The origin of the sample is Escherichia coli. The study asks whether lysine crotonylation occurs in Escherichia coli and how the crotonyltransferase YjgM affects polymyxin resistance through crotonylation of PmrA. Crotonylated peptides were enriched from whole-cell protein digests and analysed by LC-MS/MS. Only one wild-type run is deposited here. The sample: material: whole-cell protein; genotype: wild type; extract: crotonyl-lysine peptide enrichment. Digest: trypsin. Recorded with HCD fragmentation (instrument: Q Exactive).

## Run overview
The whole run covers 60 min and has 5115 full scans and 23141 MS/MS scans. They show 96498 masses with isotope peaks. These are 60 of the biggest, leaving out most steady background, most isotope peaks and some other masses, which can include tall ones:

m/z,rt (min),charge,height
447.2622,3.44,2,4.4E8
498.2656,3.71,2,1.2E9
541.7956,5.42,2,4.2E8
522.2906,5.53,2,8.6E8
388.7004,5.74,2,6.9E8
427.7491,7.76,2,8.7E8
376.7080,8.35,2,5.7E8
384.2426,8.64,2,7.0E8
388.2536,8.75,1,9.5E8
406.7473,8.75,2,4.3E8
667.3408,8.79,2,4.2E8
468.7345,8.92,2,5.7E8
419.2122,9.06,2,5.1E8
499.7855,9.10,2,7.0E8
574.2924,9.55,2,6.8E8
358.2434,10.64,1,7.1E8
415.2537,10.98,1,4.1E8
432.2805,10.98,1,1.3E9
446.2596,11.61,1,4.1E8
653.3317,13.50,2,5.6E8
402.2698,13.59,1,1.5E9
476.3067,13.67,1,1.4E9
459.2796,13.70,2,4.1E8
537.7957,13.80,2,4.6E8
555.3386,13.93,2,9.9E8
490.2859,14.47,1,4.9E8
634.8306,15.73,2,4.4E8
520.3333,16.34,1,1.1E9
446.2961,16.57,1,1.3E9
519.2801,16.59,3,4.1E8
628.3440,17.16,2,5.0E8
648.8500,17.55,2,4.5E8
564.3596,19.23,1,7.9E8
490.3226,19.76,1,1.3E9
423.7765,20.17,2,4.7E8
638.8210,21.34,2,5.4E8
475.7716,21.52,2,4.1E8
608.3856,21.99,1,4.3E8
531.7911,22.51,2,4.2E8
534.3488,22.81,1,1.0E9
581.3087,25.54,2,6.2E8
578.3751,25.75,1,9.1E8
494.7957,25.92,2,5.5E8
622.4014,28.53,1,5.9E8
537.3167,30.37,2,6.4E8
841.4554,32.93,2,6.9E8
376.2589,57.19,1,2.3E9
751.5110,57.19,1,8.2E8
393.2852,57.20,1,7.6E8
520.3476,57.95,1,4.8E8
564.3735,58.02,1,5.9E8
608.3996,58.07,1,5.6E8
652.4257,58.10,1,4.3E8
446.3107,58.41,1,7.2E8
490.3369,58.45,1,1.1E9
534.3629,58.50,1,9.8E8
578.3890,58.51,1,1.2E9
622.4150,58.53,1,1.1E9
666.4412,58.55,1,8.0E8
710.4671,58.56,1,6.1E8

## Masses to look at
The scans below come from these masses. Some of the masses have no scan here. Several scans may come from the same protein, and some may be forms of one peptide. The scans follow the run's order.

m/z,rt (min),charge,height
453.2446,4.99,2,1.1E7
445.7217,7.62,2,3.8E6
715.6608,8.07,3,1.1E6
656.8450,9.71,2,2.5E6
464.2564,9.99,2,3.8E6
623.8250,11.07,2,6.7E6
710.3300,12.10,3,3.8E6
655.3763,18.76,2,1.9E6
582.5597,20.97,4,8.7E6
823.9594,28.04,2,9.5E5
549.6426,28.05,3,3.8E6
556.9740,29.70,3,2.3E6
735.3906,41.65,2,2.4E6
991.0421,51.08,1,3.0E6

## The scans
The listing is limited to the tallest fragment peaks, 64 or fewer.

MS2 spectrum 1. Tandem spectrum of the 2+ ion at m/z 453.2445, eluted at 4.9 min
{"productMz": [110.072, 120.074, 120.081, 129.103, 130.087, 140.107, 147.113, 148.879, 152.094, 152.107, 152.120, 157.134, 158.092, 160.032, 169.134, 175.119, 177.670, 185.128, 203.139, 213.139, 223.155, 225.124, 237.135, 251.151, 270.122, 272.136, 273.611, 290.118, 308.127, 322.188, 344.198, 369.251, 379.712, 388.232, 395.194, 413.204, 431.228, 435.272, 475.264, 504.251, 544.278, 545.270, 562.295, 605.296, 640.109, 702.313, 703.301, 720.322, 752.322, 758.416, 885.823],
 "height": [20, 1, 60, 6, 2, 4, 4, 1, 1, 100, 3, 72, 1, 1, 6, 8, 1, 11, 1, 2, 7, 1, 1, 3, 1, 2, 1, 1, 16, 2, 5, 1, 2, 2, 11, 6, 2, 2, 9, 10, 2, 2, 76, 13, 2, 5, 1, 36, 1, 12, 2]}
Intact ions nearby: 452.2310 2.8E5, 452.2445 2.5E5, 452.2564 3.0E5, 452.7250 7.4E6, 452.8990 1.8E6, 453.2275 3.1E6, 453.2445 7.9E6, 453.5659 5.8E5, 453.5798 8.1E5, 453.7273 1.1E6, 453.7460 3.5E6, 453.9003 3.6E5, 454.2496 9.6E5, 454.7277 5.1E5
Candidate sequences:
1. FK(+68.03)SSVNR	confident
Source protein: GTPase ObgE/CgtA (obgE, P42641) (or a close relative)
Peak assignments: {"120.08": "immonium F", "158.09": "y(1)-NH3", "175.12": "y(1)", "272.14": "y(2)-NH3", "344.20": "b(2)", "379.71": "y(6) 2+", "388.23": "y(3)", "431.23": "b(3)", "475.26": "y(4)", "544.28": "y(5)-H2O", "545.27": "y(5)-NH3", "562.30": "y(5)", "758.42": "y(6)"}

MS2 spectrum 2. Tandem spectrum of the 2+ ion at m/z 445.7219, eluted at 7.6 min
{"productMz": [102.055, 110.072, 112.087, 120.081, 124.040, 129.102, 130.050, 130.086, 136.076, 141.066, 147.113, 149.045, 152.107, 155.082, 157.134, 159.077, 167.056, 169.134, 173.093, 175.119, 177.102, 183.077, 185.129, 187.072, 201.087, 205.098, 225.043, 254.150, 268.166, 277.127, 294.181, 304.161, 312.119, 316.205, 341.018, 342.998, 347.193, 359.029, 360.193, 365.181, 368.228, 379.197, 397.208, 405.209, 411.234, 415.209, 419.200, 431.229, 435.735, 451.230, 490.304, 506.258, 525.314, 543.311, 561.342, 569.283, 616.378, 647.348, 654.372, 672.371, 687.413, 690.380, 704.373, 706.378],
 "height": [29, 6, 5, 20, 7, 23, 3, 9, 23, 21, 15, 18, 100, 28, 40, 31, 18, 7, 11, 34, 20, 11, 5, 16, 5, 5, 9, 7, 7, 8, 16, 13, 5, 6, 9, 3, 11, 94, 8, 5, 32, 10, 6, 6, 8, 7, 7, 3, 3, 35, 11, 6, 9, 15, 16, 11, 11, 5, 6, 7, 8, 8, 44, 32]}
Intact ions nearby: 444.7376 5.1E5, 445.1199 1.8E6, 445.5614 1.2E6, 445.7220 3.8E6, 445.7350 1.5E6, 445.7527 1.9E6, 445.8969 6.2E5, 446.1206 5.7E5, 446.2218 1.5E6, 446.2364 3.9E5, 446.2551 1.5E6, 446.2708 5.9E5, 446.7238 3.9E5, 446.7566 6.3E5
Candidate sequences:
1. GEGK(+68.03)FER	confident
Source protein: Putative dimethyl sulfoxide reductase chain YnfE (ynfE, P77374) (or a close relative)
Peak assignments: {"102.06": "immonium E", "112.09": "immonium R-NH3", "120.08": "immonium F", "159.08": "a(2)", "175.12": "y(1)", "187.07": "b(2)", "304.16": "y(2)", "451.23": "y(3)", "647.35": "y(4)", "704.37": "y(5)"}

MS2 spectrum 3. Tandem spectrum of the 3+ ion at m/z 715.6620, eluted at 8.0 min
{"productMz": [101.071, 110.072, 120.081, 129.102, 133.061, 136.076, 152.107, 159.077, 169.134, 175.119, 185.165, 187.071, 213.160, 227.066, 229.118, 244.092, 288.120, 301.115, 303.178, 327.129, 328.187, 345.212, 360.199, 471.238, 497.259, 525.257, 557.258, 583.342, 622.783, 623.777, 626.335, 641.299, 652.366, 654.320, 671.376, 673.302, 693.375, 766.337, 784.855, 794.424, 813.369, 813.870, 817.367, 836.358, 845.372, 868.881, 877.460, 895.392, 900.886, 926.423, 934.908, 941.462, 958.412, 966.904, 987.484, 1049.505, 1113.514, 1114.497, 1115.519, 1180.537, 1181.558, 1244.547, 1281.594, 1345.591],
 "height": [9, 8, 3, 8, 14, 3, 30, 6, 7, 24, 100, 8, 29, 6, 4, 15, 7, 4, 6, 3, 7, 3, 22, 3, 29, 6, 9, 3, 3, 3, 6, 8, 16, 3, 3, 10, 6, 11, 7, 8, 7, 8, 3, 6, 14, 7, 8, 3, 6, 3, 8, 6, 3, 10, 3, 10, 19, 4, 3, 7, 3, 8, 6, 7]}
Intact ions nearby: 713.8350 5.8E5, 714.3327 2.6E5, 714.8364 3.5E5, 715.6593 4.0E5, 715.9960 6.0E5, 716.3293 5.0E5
Candidate sequences:
1. VIDQGTGETMGDM(+15.99)TK(+68.03)HGQR	confident
Source protein: GTPase ObgE/CgtA (obgE, P42641) (or a close relative)
Peak assignments: {"101.07": "immonium Q", "110.07": "immonium H", "159.08": "internal-GT", "175.12": "y(1)", "185.17": "a(2)", "187.07": "internal-GE", "213.16": "b(2)", "229.12": "internal-ID", "244.09": "internal-DQ", "288.12": "internal-TGE", "301.12": "internal-DQG", "303.18": "y(2)", "328.19": "b(3)", "360.20": "y(3)", "471.24": "y(7) 2+", "497.26": "y(4)", "525.26": "y(9)-CH4SO 2+", "557.26": "y(9) 2+", "622.78": "y(10) 2+", "673.30": "y(11) 2+", "693.38": "y(5)", "766.34": "y(13) 2+", "794.42": "y(6)", "813.37": "y(15)-CH4SO 2+", "813.87": "y(15)-CH4SO 2+ isotope", "836.36": "y(15)-H2O 2+", "845.37": "y(15) 2+", "877.46": "y(7)-CH4SO", "900.89": "y(16)-NH3 2+", "934.91": "y(17)-CH4SO 2+", "941.46": "y(7)", "958.41": "y(17)-NH3 2+", "966.90": "y(17) 2+", "1049.51": "y(9)-CH4SO", "1113.51": "y(9)", "1244.55": "y(10)", "1281.59": "y(11)-CH4SO", "1345.59": "y(11)"}

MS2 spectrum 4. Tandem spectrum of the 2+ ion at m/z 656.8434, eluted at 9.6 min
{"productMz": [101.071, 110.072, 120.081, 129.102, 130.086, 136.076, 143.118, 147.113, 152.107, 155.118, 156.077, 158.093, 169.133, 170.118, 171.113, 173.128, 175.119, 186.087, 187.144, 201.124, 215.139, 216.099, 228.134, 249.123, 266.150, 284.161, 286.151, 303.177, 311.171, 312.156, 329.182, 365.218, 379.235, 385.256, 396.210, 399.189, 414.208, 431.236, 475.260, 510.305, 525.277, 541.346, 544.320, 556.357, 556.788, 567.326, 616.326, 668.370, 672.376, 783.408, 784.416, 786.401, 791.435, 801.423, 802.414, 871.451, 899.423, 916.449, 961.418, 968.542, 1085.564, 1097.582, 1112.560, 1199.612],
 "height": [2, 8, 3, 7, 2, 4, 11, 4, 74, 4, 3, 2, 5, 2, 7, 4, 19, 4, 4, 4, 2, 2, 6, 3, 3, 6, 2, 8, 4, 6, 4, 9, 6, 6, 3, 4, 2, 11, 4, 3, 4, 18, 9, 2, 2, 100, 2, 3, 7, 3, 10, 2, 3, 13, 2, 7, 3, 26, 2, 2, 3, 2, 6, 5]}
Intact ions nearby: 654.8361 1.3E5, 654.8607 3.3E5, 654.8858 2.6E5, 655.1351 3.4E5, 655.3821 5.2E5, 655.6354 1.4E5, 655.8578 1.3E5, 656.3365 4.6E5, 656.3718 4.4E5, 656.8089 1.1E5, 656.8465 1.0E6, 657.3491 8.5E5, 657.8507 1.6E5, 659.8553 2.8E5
Candidate sequences:
1. LSK(+68.03)DEQLQQR	confident
Source protein: Flagellar M-ring protein (fliF, P25798)
Peak assignments: {"101.07": "immonium Q", "158.09": "y(1)-NH3", "173.13": "a(2)", "175.12": "y(1)", "201.12": "b(2)", "286.15": "y(2)-NH3", "303.18": "y(2)", "312.16": "b(5)-H2O 2+", "379.24": "b(3)-H2O", "399.19": "internal-SK(+68.03)D", "414.21": "y(3)-NH3", "431.24": "y(3)", "544.32": "y(4)", "556.79": "y(8) 2+", "672.38": "y(5)", "783.41": "y(6)-H2O", "801.42": "y(6)", "899.42": "y(7)-NH3", "916.45": "y(7)", "1112.56": "y(8)", "1199.61": "y(9)"}

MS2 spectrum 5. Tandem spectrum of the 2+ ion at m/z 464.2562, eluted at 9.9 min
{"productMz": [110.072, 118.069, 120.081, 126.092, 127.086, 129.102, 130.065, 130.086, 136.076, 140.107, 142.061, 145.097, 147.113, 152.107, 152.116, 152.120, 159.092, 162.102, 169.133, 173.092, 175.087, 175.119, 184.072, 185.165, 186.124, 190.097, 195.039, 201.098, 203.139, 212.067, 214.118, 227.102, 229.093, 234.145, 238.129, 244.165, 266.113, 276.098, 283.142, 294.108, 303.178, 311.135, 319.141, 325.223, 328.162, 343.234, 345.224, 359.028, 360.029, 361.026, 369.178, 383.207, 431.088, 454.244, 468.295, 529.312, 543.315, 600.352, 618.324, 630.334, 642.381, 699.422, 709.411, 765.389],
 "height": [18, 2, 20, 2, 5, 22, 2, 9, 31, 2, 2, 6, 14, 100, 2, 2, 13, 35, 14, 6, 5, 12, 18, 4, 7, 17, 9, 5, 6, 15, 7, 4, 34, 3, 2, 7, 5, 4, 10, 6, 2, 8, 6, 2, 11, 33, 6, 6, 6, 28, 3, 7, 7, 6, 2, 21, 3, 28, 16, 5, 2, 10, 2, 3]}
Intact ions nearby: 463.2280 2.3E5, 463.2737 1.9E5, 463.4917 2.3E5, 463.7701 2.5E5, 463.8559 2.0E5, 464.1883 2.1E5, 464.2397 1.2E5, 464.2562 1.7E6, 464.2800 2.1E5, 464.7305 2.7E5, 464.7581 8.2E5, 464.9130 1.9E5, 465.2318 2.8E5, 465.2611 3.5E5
Candidate sequences:
1. NNVAWK(+68.03)K	confident
Source protein: tRNA threonylcarbamoyladenosine biosynthesis protein TsaB (tsaB, P76256)
Peak assignments: {"129.10": "y(1)-H2O", "130.09": "y(1)-NH3", "147.11": "y(1)", "159.09": "immonium W", "201.10": "a(2)", "212.07": "b(2)-NH3", "229.09": "b(2)", "311.14": "b(3)-NH3", "325.22": "y(2)-H2O", "328.16": "b(3)", "343.23": "y(2)", "454.24": "internal-AWK(+68.03)", "529.31": "y(3)", "600.35": "y(4)", "699.42": "y(5)"}

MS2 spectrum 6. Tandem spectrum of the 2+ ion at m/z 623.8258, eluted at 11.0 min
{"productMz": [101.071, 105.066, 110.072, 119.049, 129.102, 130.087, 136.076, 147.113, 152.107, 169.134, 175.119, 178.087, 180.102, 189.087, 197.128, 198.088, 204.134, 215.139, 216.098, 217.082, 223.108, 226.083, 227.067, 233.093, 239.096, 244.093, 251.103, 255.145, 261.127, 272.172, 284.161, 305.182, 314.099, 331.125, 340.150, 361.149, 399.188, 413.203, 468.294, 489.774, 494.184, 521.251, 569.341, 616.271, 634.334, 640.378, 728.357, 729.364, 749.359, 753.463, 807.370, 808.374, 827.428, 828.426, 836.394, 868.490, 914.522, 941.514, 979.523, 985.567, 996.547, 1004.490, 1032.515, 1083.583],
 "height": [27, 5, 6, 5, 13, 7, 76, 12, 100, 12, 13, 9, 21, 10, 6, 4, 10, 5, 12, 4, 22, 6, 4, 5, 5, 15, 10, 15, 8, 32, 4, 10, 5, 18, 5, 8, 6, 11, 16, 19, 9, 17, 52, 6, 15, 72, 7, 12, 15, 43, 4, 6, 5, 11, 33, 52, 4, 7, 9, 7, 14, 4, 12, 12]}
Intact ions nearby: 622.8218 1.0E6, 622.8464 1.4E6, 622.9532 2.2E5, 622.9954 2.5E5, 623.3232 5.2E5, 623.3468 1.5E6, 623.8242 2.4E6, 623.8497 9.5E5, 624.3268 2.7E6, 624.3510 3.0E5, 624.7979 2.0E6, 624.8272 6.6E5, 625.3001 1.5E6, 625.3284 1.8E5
Candidate sequences:
1. YSQDLATK(+68.03)PR	confident
Source protein: GTPase ObgE/CgtA (obgE, P42641)
Peak assignments: {"101.07": "immonium Q", "136.08": "immonium Y", "175.12": "y(1)", "198.09": "internal-SQ-H2O", "216.10": "internal-SQ", "223.11": "a(2)", "233.09": "b(2)-H2O", "244.09": "internal-QD", "251.10": "b(2)", "255.15": "y(2)-NH3", "272.17": "y(2)", "331.13": "internal-SQD", "361.15": "b(3)-H2O", "468.29": "y(3)", "489.77": "y(8)-H2O 2+", "494.18": "b(4)", "569.34": "y(4)", "640.38": "y(5)", "753.46": "y(6)", "868.49": "y(7)", "979.52": "y(8)-NH3", "996.55": "y(8)", "1083.58": "y(9)"}

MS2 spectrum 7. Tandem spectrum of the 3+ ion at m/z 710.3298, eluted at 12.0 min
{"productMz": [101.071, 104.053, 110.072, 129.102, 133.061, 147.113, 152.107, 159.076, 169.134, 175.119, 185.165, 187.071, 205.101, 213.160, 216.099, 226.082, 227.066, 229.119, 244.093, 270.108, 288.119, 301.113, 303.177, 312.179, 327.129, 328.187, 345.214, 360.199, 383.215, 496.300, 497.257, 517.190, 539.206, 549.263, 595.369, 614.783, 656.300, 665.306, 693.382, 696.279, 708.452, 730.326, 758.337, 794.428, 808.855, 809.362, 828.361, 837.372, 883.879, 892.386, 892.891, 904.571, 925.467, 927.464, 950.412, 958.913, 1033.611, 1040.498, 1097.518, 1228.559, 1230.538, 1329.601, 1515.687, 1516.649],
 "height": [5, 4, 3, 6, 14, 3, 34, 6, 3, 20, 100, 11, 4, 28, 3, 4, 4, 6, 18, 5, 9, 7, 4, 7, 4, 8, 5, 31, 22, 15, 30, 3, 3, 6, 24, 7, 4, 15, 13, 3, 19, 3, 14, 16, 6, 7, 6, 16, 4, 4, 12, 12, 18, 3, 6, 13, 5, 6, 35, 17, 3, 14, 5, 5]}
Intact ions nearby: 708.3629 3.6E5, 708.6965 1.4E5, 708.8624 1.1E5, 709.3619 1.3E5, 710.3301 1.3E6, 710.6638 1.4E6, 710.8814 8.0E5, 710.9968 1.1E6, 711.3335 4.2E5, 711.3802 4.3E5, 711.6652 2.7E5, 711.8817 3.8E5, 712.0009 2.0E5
Relative to scan 3, this peptide measures about 16.00 Da lighter. The peaks in common include scan 3's b(2), b(3), y(1), y(2), y(3), y(4), y(5) and y(6). Moved by the same mass, divided by the ion's charge: that scan's y(7) to 925.47, y(9) to 1097.52, y(9) 2+ to 549.26, y(10) to 1228.56, y(10) 2+ to 614.78.
Candidate sequences:
1. VIDQGTGETMGDMTK(+68.03)HGQR	confident
Source protein: GTPase ObgE/CgtA (obgE, P42641) (or a close relative)
Peak assignments: {"101.07": "immonium Q", "104.05": "immonium M", "110.07": "immonium H", "159.08": "internal-GT", "175.12": "y(1)", "185.17": "a(2)", "187.07": "internal-GE", "213.16": "b(2)", "216.10": "internal-GTG", "229.12": "internal-ID", "244.09": "internal-DQ", "270.11": "internal-TGE-H2O", "288.12": "internal-TGE", "301.11": "internal-DQG", "303.18": "y(2)", "328.19": "b(3)", "360.20": "y(3)", "497.26": "y(4)", "549.26": "y(9) 2+", "614.78": "y(10) 2+", "656.30": "y(11)-H2O 2+", "665.31": "y(11) 2+", "693.38": "y(5)", "758.34": "y(13) 2+", "794.43": "y(6)", "808.86": "y(14) 2+", "809.36": "y(14) 2+ isotope", "828.36": "y(15)-H2O 2+", "837.37": "y(15) 2+", "892.89": "y(16)-NH3 2+", "925.47": "y(7)", "950.41": "y(17)-NH3 2+", "958.91": "y(17) 2+", "1040.50": "y(8)", "1097.52": "y(9)", "1228.56": "y(10)", "1329.60": "y(11)"}

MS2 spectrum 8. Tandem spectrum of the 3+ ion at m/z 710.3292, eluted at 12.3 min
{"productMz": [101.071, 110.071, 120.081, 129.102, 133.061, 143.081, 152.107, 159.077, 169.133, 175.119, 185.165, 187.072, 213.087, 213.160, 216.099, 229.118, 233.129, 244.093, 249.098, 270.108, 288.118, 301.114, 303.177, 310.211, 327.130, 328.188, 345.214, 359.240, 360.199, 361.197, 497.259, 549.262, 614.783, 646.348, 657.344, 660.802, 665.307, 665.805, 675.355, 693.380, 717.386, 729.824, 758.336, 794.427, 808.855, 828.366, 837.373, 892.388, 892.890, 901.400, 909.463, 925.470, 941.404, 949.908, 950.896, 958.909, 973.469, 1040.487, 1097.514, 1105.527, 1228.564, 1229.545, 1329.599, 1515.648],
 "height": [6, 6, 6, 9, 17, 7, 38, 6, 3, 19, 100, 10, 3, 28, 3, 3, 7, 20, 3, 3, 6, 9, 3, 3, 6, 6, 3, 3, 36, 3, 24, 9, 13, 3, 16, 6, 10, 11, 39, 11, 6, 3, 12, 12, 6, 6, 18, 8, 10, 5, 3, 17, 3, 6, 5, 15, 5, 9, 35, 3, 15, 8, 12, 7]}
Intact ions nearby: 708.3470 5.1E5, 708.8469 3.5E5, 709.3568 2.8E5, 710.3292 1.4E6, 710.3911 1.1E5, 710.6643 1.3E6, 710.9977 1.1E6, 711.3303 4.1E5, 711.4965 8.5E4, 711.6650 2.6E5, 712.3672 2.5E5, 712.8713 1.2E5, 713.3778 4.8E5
The same precursor as scan 7 and at about the same time. Recurring here: scan 7's y(10), y(10) 2+, y(11), y(11) 2+, y(13) 2+, y(14) 2+, y(15) 2+ and y(17) 2+.
Candidate sequences:
1. VIDQGTGETMGDMTK(+68.03)HGQR	confident
Source protein: GTPase ObgE/CgtA (obgE, P42641) (or a close relative)
Peak assignments: {"101.07": "immonium Q", "110.07": "immonium H", "159.08": "internal-GT", "175.12": "y(1)", "185.17": "a(2)", "187.07": "internal-GE", "213.16": "b(2)", "216.10": "internal-GTG", "229.12": "internal-ID", "244.09": "internal-DQ", "270.11": "internal-TGE-H2O", "288.12": "internal-TGE", "301.11": "internal-DQG", "303.18": "y(2)", "328.19": "b(3)", "360.20": "y(3)", "497.26": "y(4)", "549.26": "y(9) 2+", "614.78": "y(10) 2+", "665.31": "y(11) 2+", "665.81": "y(11) 2+ isotope", "693.38": "y(5)", "729.82": "y(12) 2+", "758.34": "y(13) 2+", "794.43": "y(6)", "808.86": "y(14) 2+", "828.37": "y(15)-H2O 2+", "837.37": "y(15) 2+", "892.39": "y(16)-H2O 2+", "892.89": "y(16)-NH3 2+", "901.40": "y(16) 2+", "925.47": "y(7)", "949.91": "y(17)-H2O 2+", "958.91": "y(17) 2+", "1040.49": "y(8)", "1097.51": "y(9)", "1228.56": "y(10)", "1329.60": "y(11)"}

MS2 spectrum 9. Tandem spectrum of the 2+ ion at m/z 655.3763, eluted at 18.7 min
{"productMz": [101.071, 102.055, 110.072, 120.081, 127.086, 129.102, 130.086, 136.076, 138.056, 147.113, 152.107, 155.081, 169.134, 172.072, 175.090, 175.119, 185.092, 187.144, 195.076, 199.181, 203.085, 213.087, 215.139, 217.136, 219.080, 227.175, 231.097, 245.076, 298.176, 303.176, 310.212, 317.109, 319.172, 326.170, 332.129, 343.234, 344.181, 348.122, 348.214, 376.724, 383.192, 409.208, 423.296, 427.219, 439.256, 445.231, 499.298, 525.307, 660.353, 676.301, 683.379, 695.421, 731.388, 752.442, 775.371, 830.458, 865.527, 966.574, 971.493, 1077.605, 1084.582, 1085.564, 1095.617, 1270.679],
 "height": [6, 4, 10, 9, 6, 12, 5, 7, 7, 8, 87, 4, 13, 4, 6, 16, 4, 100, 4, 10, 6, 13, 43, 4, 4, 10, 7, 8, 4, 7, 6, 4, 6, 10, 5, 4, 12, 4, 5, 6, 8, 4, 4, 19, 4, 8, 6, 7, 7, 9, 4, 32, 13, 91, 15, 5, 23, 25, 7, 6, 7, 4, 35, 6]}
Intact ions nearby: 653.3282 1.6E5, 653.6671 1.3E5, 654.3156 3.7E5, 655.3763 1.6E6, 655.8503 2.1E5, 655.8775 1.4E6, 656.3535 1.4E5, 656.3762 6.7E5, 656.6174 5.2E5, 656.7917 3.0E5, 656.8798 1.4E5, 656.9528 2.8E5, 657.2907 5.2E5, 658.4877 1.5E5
Candidate sequences:
1. TIETIGPVK(+68.03)GAR	confident
Source protein: Flagellar M-ring protein (fliF, P25798)
Peak assignments: {"102.06": "immonium E", "127.09": "internal-GP-CO", "155.08": "internal-GP", "175.12": "y(1)", "187.14": "a(2)", "213.09": "internal-ET-H2O", "215.14": "b(2)", "231.10": "internal-ET", "303.18": "y(3)", "326.17": "b(3)-H2O", "344.18": "b(3)", "348.21": "y(6) 2+", "376.72": "y(7) 2+", "427.22": "b(4)-H2O", "445.23": "b(4)", "499.30": "y(4)", "695.42": "y(6)", "752.44": "y(7)", "865.53": "y(8)", "966.57": "y(9)", "1077.61": "y(10)-H2O", "1095.62": "y(10)"}

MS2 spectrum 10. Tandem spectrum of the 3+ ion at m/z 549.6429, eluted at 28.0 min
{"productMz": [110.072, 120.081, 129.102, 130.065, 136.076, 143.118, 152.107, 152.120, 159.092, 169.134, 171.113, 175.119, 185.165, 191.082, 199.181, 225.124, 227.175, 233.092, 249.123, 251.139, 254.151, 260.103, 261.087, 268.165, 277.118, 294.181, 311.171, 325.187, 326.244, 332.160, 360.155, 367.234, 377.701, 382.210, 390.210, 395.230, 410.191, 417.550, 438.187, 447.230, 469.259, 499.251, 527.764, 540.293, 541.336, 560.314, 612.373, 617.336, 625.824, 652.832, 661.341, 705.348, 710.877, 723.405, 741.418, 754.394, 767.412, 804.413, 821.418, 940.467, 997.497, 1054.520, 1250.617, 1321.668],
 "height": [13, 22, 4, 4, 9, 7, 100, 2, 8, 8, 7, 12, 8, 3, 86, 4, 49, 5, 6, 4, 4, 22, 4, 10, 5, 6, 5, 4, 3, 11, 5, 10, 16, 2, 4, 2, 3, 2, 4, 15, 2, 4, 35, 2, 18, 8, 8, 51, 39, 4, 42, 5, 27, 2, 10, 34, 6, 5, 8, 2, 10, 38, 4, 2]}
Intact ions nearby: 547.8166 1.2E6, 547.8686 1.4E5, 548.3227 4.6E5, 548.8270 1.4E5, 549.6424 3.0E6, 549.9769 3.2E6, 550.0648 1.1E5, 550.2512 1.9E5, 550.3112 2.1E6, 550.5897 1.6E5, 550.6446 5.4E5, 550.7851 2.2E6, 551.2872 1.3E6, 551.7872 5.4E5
Candidate sequences:
1. LLVAK(+68.03)GGWHGLGNTR	confident
Source protein: GTPase ObgE/CgtA (obgE, P42641) (or a close relative)
Peak assignments: {"110.07": "immonium H", "143.12": "internal-VA-CO", "159.09": "immonium W", "171.11": "internal-VA", "175.12": "y(1)", "199.18": "a(2)", "227.18": "b(2)", "254.15": "internal-K(+68.03)G", "268.17": "internal-AK(+68.03)", "311.17": "internal-K(+68.03)GG", "325.19": "internal-AK(+68.03)G", "326.24": "b(3)", "367.23": "internal-VAK(+68.03)", "377.70": "y(7) 2+", "382.21": "internal-AK(+68.03)GG", "390.21": "y(3)", "438.19": "internal-GGWH", "447.23": "y(4)", "499.25": "y(9) 2+", "527.76": "y(10) 2+", "560.31": "y(5)", "617.34": "y(6)", "625.82": "y(11) 2+", "652.83": "y(12)-NH3 2+", "661.34": "y(12) 2+", "710.88": "y(13) 2+", "754.39": "y(7)", "767.41": "y(14) 2+", "940.47": "y(8)", "997.50": "y(9)", "1054.52": "y(10)", "1321.67": "y(12)"}

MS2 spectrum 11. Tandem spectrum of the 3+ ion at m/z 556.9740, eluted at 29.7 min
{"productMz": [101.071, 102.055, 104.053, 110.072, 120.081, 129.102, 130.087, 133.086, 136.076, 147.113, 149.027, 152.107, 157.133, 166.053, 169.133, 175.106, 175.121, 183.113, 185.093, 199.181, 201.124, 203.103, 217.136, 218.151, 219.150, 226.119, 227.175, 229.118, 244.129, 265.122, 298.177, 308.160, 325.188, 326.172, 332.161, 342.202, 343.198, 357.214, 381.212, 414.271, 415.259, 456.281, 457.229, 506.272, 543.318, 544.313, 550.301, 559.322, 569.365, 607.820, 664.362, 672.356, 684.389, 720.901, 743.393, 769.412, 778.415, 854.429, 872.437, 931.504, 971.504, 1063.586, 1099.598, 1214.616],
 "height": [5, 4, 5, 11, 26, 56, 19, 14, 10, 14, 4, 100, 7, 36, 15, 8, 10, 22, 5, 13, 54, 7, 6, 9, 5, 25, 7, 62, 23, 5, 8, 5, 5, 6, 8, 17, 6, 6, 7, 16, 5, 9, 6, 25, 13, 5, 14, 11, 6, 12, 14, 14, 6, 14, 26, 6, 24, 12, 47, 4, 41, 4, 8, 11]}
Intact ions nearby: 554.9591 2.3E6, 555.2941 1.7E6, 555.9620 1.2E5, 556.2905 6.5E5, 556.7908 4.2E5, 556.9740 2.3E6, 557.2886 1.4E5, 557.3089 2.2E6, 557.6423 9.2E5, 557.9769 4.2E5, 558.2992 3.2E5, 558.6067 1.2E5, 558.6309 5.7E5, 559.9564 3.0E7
Candidate sequences:
1. IDLLDKVEAEEK(+68.03)AK	confident
Source protein: GTPase ObgE/CgtA (obgE, P42641) (or a close relative)
Peak assignments: {"102.06": "immonium E", "129.10": "y(1)-H2O", "130.09": "y(1)-NH3", "147.11": "y(1)", "199.18": "internal-LL-CO", "201.12": "a(2)", "218.15": "y(2)", "227.18": "internal-LL", "229.12": "b(2)", "244.13": "internal-DK", "298.18": "internal-EK(+68.03)-CO", "308.16": "internal-EK(+68.03)-H2O", "326.17": "internal-EK(+68.03)", "342.20": "b(3)", "343.20": "internal-DKV", "357.21": "internal-LDK", "414.27": "y(3)", "456.28": "internal-LDKV", "457.23": "internal-DLLD", "543.32": "y(4)", "550.30": "y(9) 2+", "607.82": "y(10) 2+", "664.36": "y(11) 2+", "672.36": "y(5)", "720.90": "y(12) 2+", "743.39": "y(6)", "769.41": "y(13)-H2O 2+", "778.42": "y(13) 2+", "854.43": "y(7)-H2O", "872.44": "y(7)", "971.50": "y(8)", "1099.60": "y(9)", "1214.62": "y(10)"}

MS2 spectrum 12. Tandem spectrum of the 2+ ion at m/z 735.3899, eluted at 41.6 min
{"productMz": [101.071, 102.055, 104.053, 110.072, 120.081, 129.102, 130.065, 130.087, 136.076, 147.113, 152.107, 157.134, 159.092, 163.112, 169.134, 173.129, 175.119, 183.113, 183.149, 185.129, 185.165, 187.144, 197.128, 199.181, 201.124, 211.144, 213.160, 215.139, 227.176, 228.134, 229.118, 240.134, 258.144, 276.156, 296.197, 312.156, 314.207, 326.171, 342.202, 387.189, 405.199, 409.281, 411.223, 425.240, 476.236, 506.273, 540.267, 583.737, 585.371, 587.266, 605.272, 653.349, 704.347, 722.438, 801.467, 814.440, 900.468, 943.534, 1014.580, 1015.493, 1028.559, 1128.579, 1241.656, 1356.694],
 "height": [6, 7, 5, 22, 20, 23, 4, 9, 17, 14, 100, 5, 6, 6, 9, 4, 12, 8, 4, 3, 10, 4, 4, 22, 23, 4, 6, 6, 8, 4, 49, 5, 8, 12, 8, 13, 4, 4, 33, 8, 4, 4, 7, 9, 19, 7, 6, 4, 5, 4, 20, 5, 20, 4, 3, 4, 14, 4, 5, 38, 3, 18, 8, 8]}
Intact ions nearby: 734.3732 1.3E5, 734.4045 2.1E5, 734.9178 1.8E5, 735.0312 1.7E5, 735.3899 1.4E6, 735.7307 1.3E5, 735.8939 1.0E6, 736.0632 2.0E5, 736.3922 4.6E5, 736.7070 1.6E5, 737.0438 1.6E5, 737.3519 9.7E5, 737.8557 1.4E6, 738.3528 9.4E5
Compared with scan 11, this peptide measures about 199.13 Da lighter. Shared peaks include that scan's b(2), b(3) and y(1). Moved by the same mass: that scan's y(9) to 900.47 (y(7) here), y(10) to 1015.49 (y(8) here).
Candidate sequences:
1. IDLLDK(+68.03)VEAEEK	confident
Source protein: GTPase ObgE/CgtA (obgE, P42641) (or a close relative)
Peak assignments: {"102.06": "immonium E", "129.10": "y(1)-H2O", "130.09": "y(1)-NH3", "147.11": "y(1)", "199.18": "internal-LL-CO", "201.12": "a(2)", "227.18": "internal-LL", "229.12": "b(2)", "258.14": "y(2)-H2O", "276.16": "y(2)", "296.20": "internal-K(+68.03)V", "312.16": "internal-DK(+68.03)", "314.21": "a(3)", "342.20": "b(3)", "387.19": "y(3)-H2O", "405.20": "y(3)", "411.22": "internal-DK(+68.03)V", "425.24": "internal-LDK(+68.03)", "476.24": "y(4)", "540.27": "internal-DK(+68.03)VE", "587.27": "y(5)-H2O", "605.27": "y(5)", "704.35": "y(6)", "900.47": "y(7)", "1015.49": "y(8)", "1128.58": "y(9)", "1241.66": "y(10)", "1356.69": "y(11)"}

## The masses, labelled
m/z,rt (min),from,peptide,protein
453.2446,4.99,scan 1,FK(+68.03)SSVNR,obgE (or a close relative)
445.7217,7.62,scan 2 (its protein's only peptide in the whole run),GEGK(+68.03)FER,ynfE (or a close relative) (rests on one peptide)
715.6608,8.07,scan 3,VIDQGTGETMGDM(+15.99)TK(+68.03)HGQR,obgE (or a close relative)
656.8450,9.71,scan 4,LSK(+68.03)DEQLQQR,fliF
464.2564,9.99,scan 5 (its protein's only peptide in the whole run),NNVAWK(+68.03)K,tsaB (rests on one peptide)
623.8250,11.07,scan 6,YSQDLATK(+68.03)PR,obgE
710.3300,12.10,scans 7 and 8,VIDQGTGETMGDMTK(+68.03)HGQR,obgE (or a close relative)
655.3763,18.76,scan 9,TIETIGPVK(+68.03)GAR,fliF
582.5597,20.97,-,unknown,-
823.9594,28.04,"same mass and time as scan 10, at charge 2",LLVAK(+68.03)GGWHGLGNTR,obgE (or a close relative)
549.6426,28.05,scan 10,LLVAK(+68.03)GGWHGLGNTR,obgE (or a close relative)
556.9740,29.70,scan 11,IDLLDKVEAEEK(+68.03)AK,obgE (or a close relative)
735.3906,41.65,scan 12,IDLLDK(+68.03)VEAEEK,obgE (or a close relative)
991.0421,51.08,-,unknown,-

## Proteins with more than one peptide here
- Scans 1, 3, 6, 7, 8, 10, 11 and 12: 6 peptides of GTPase ObgE/CgtA (obgE, P42641). These scans cover residues 96-136, 269-278 and 285-298 of its 390 residues. 5 of the peptides could also come from a close relative.
- Scans 4 and 9: 2 peptides of Flagellar M-ring protein (fliF, P25798). These scans cover residues 140-151 and 504-513 of its 552 residues.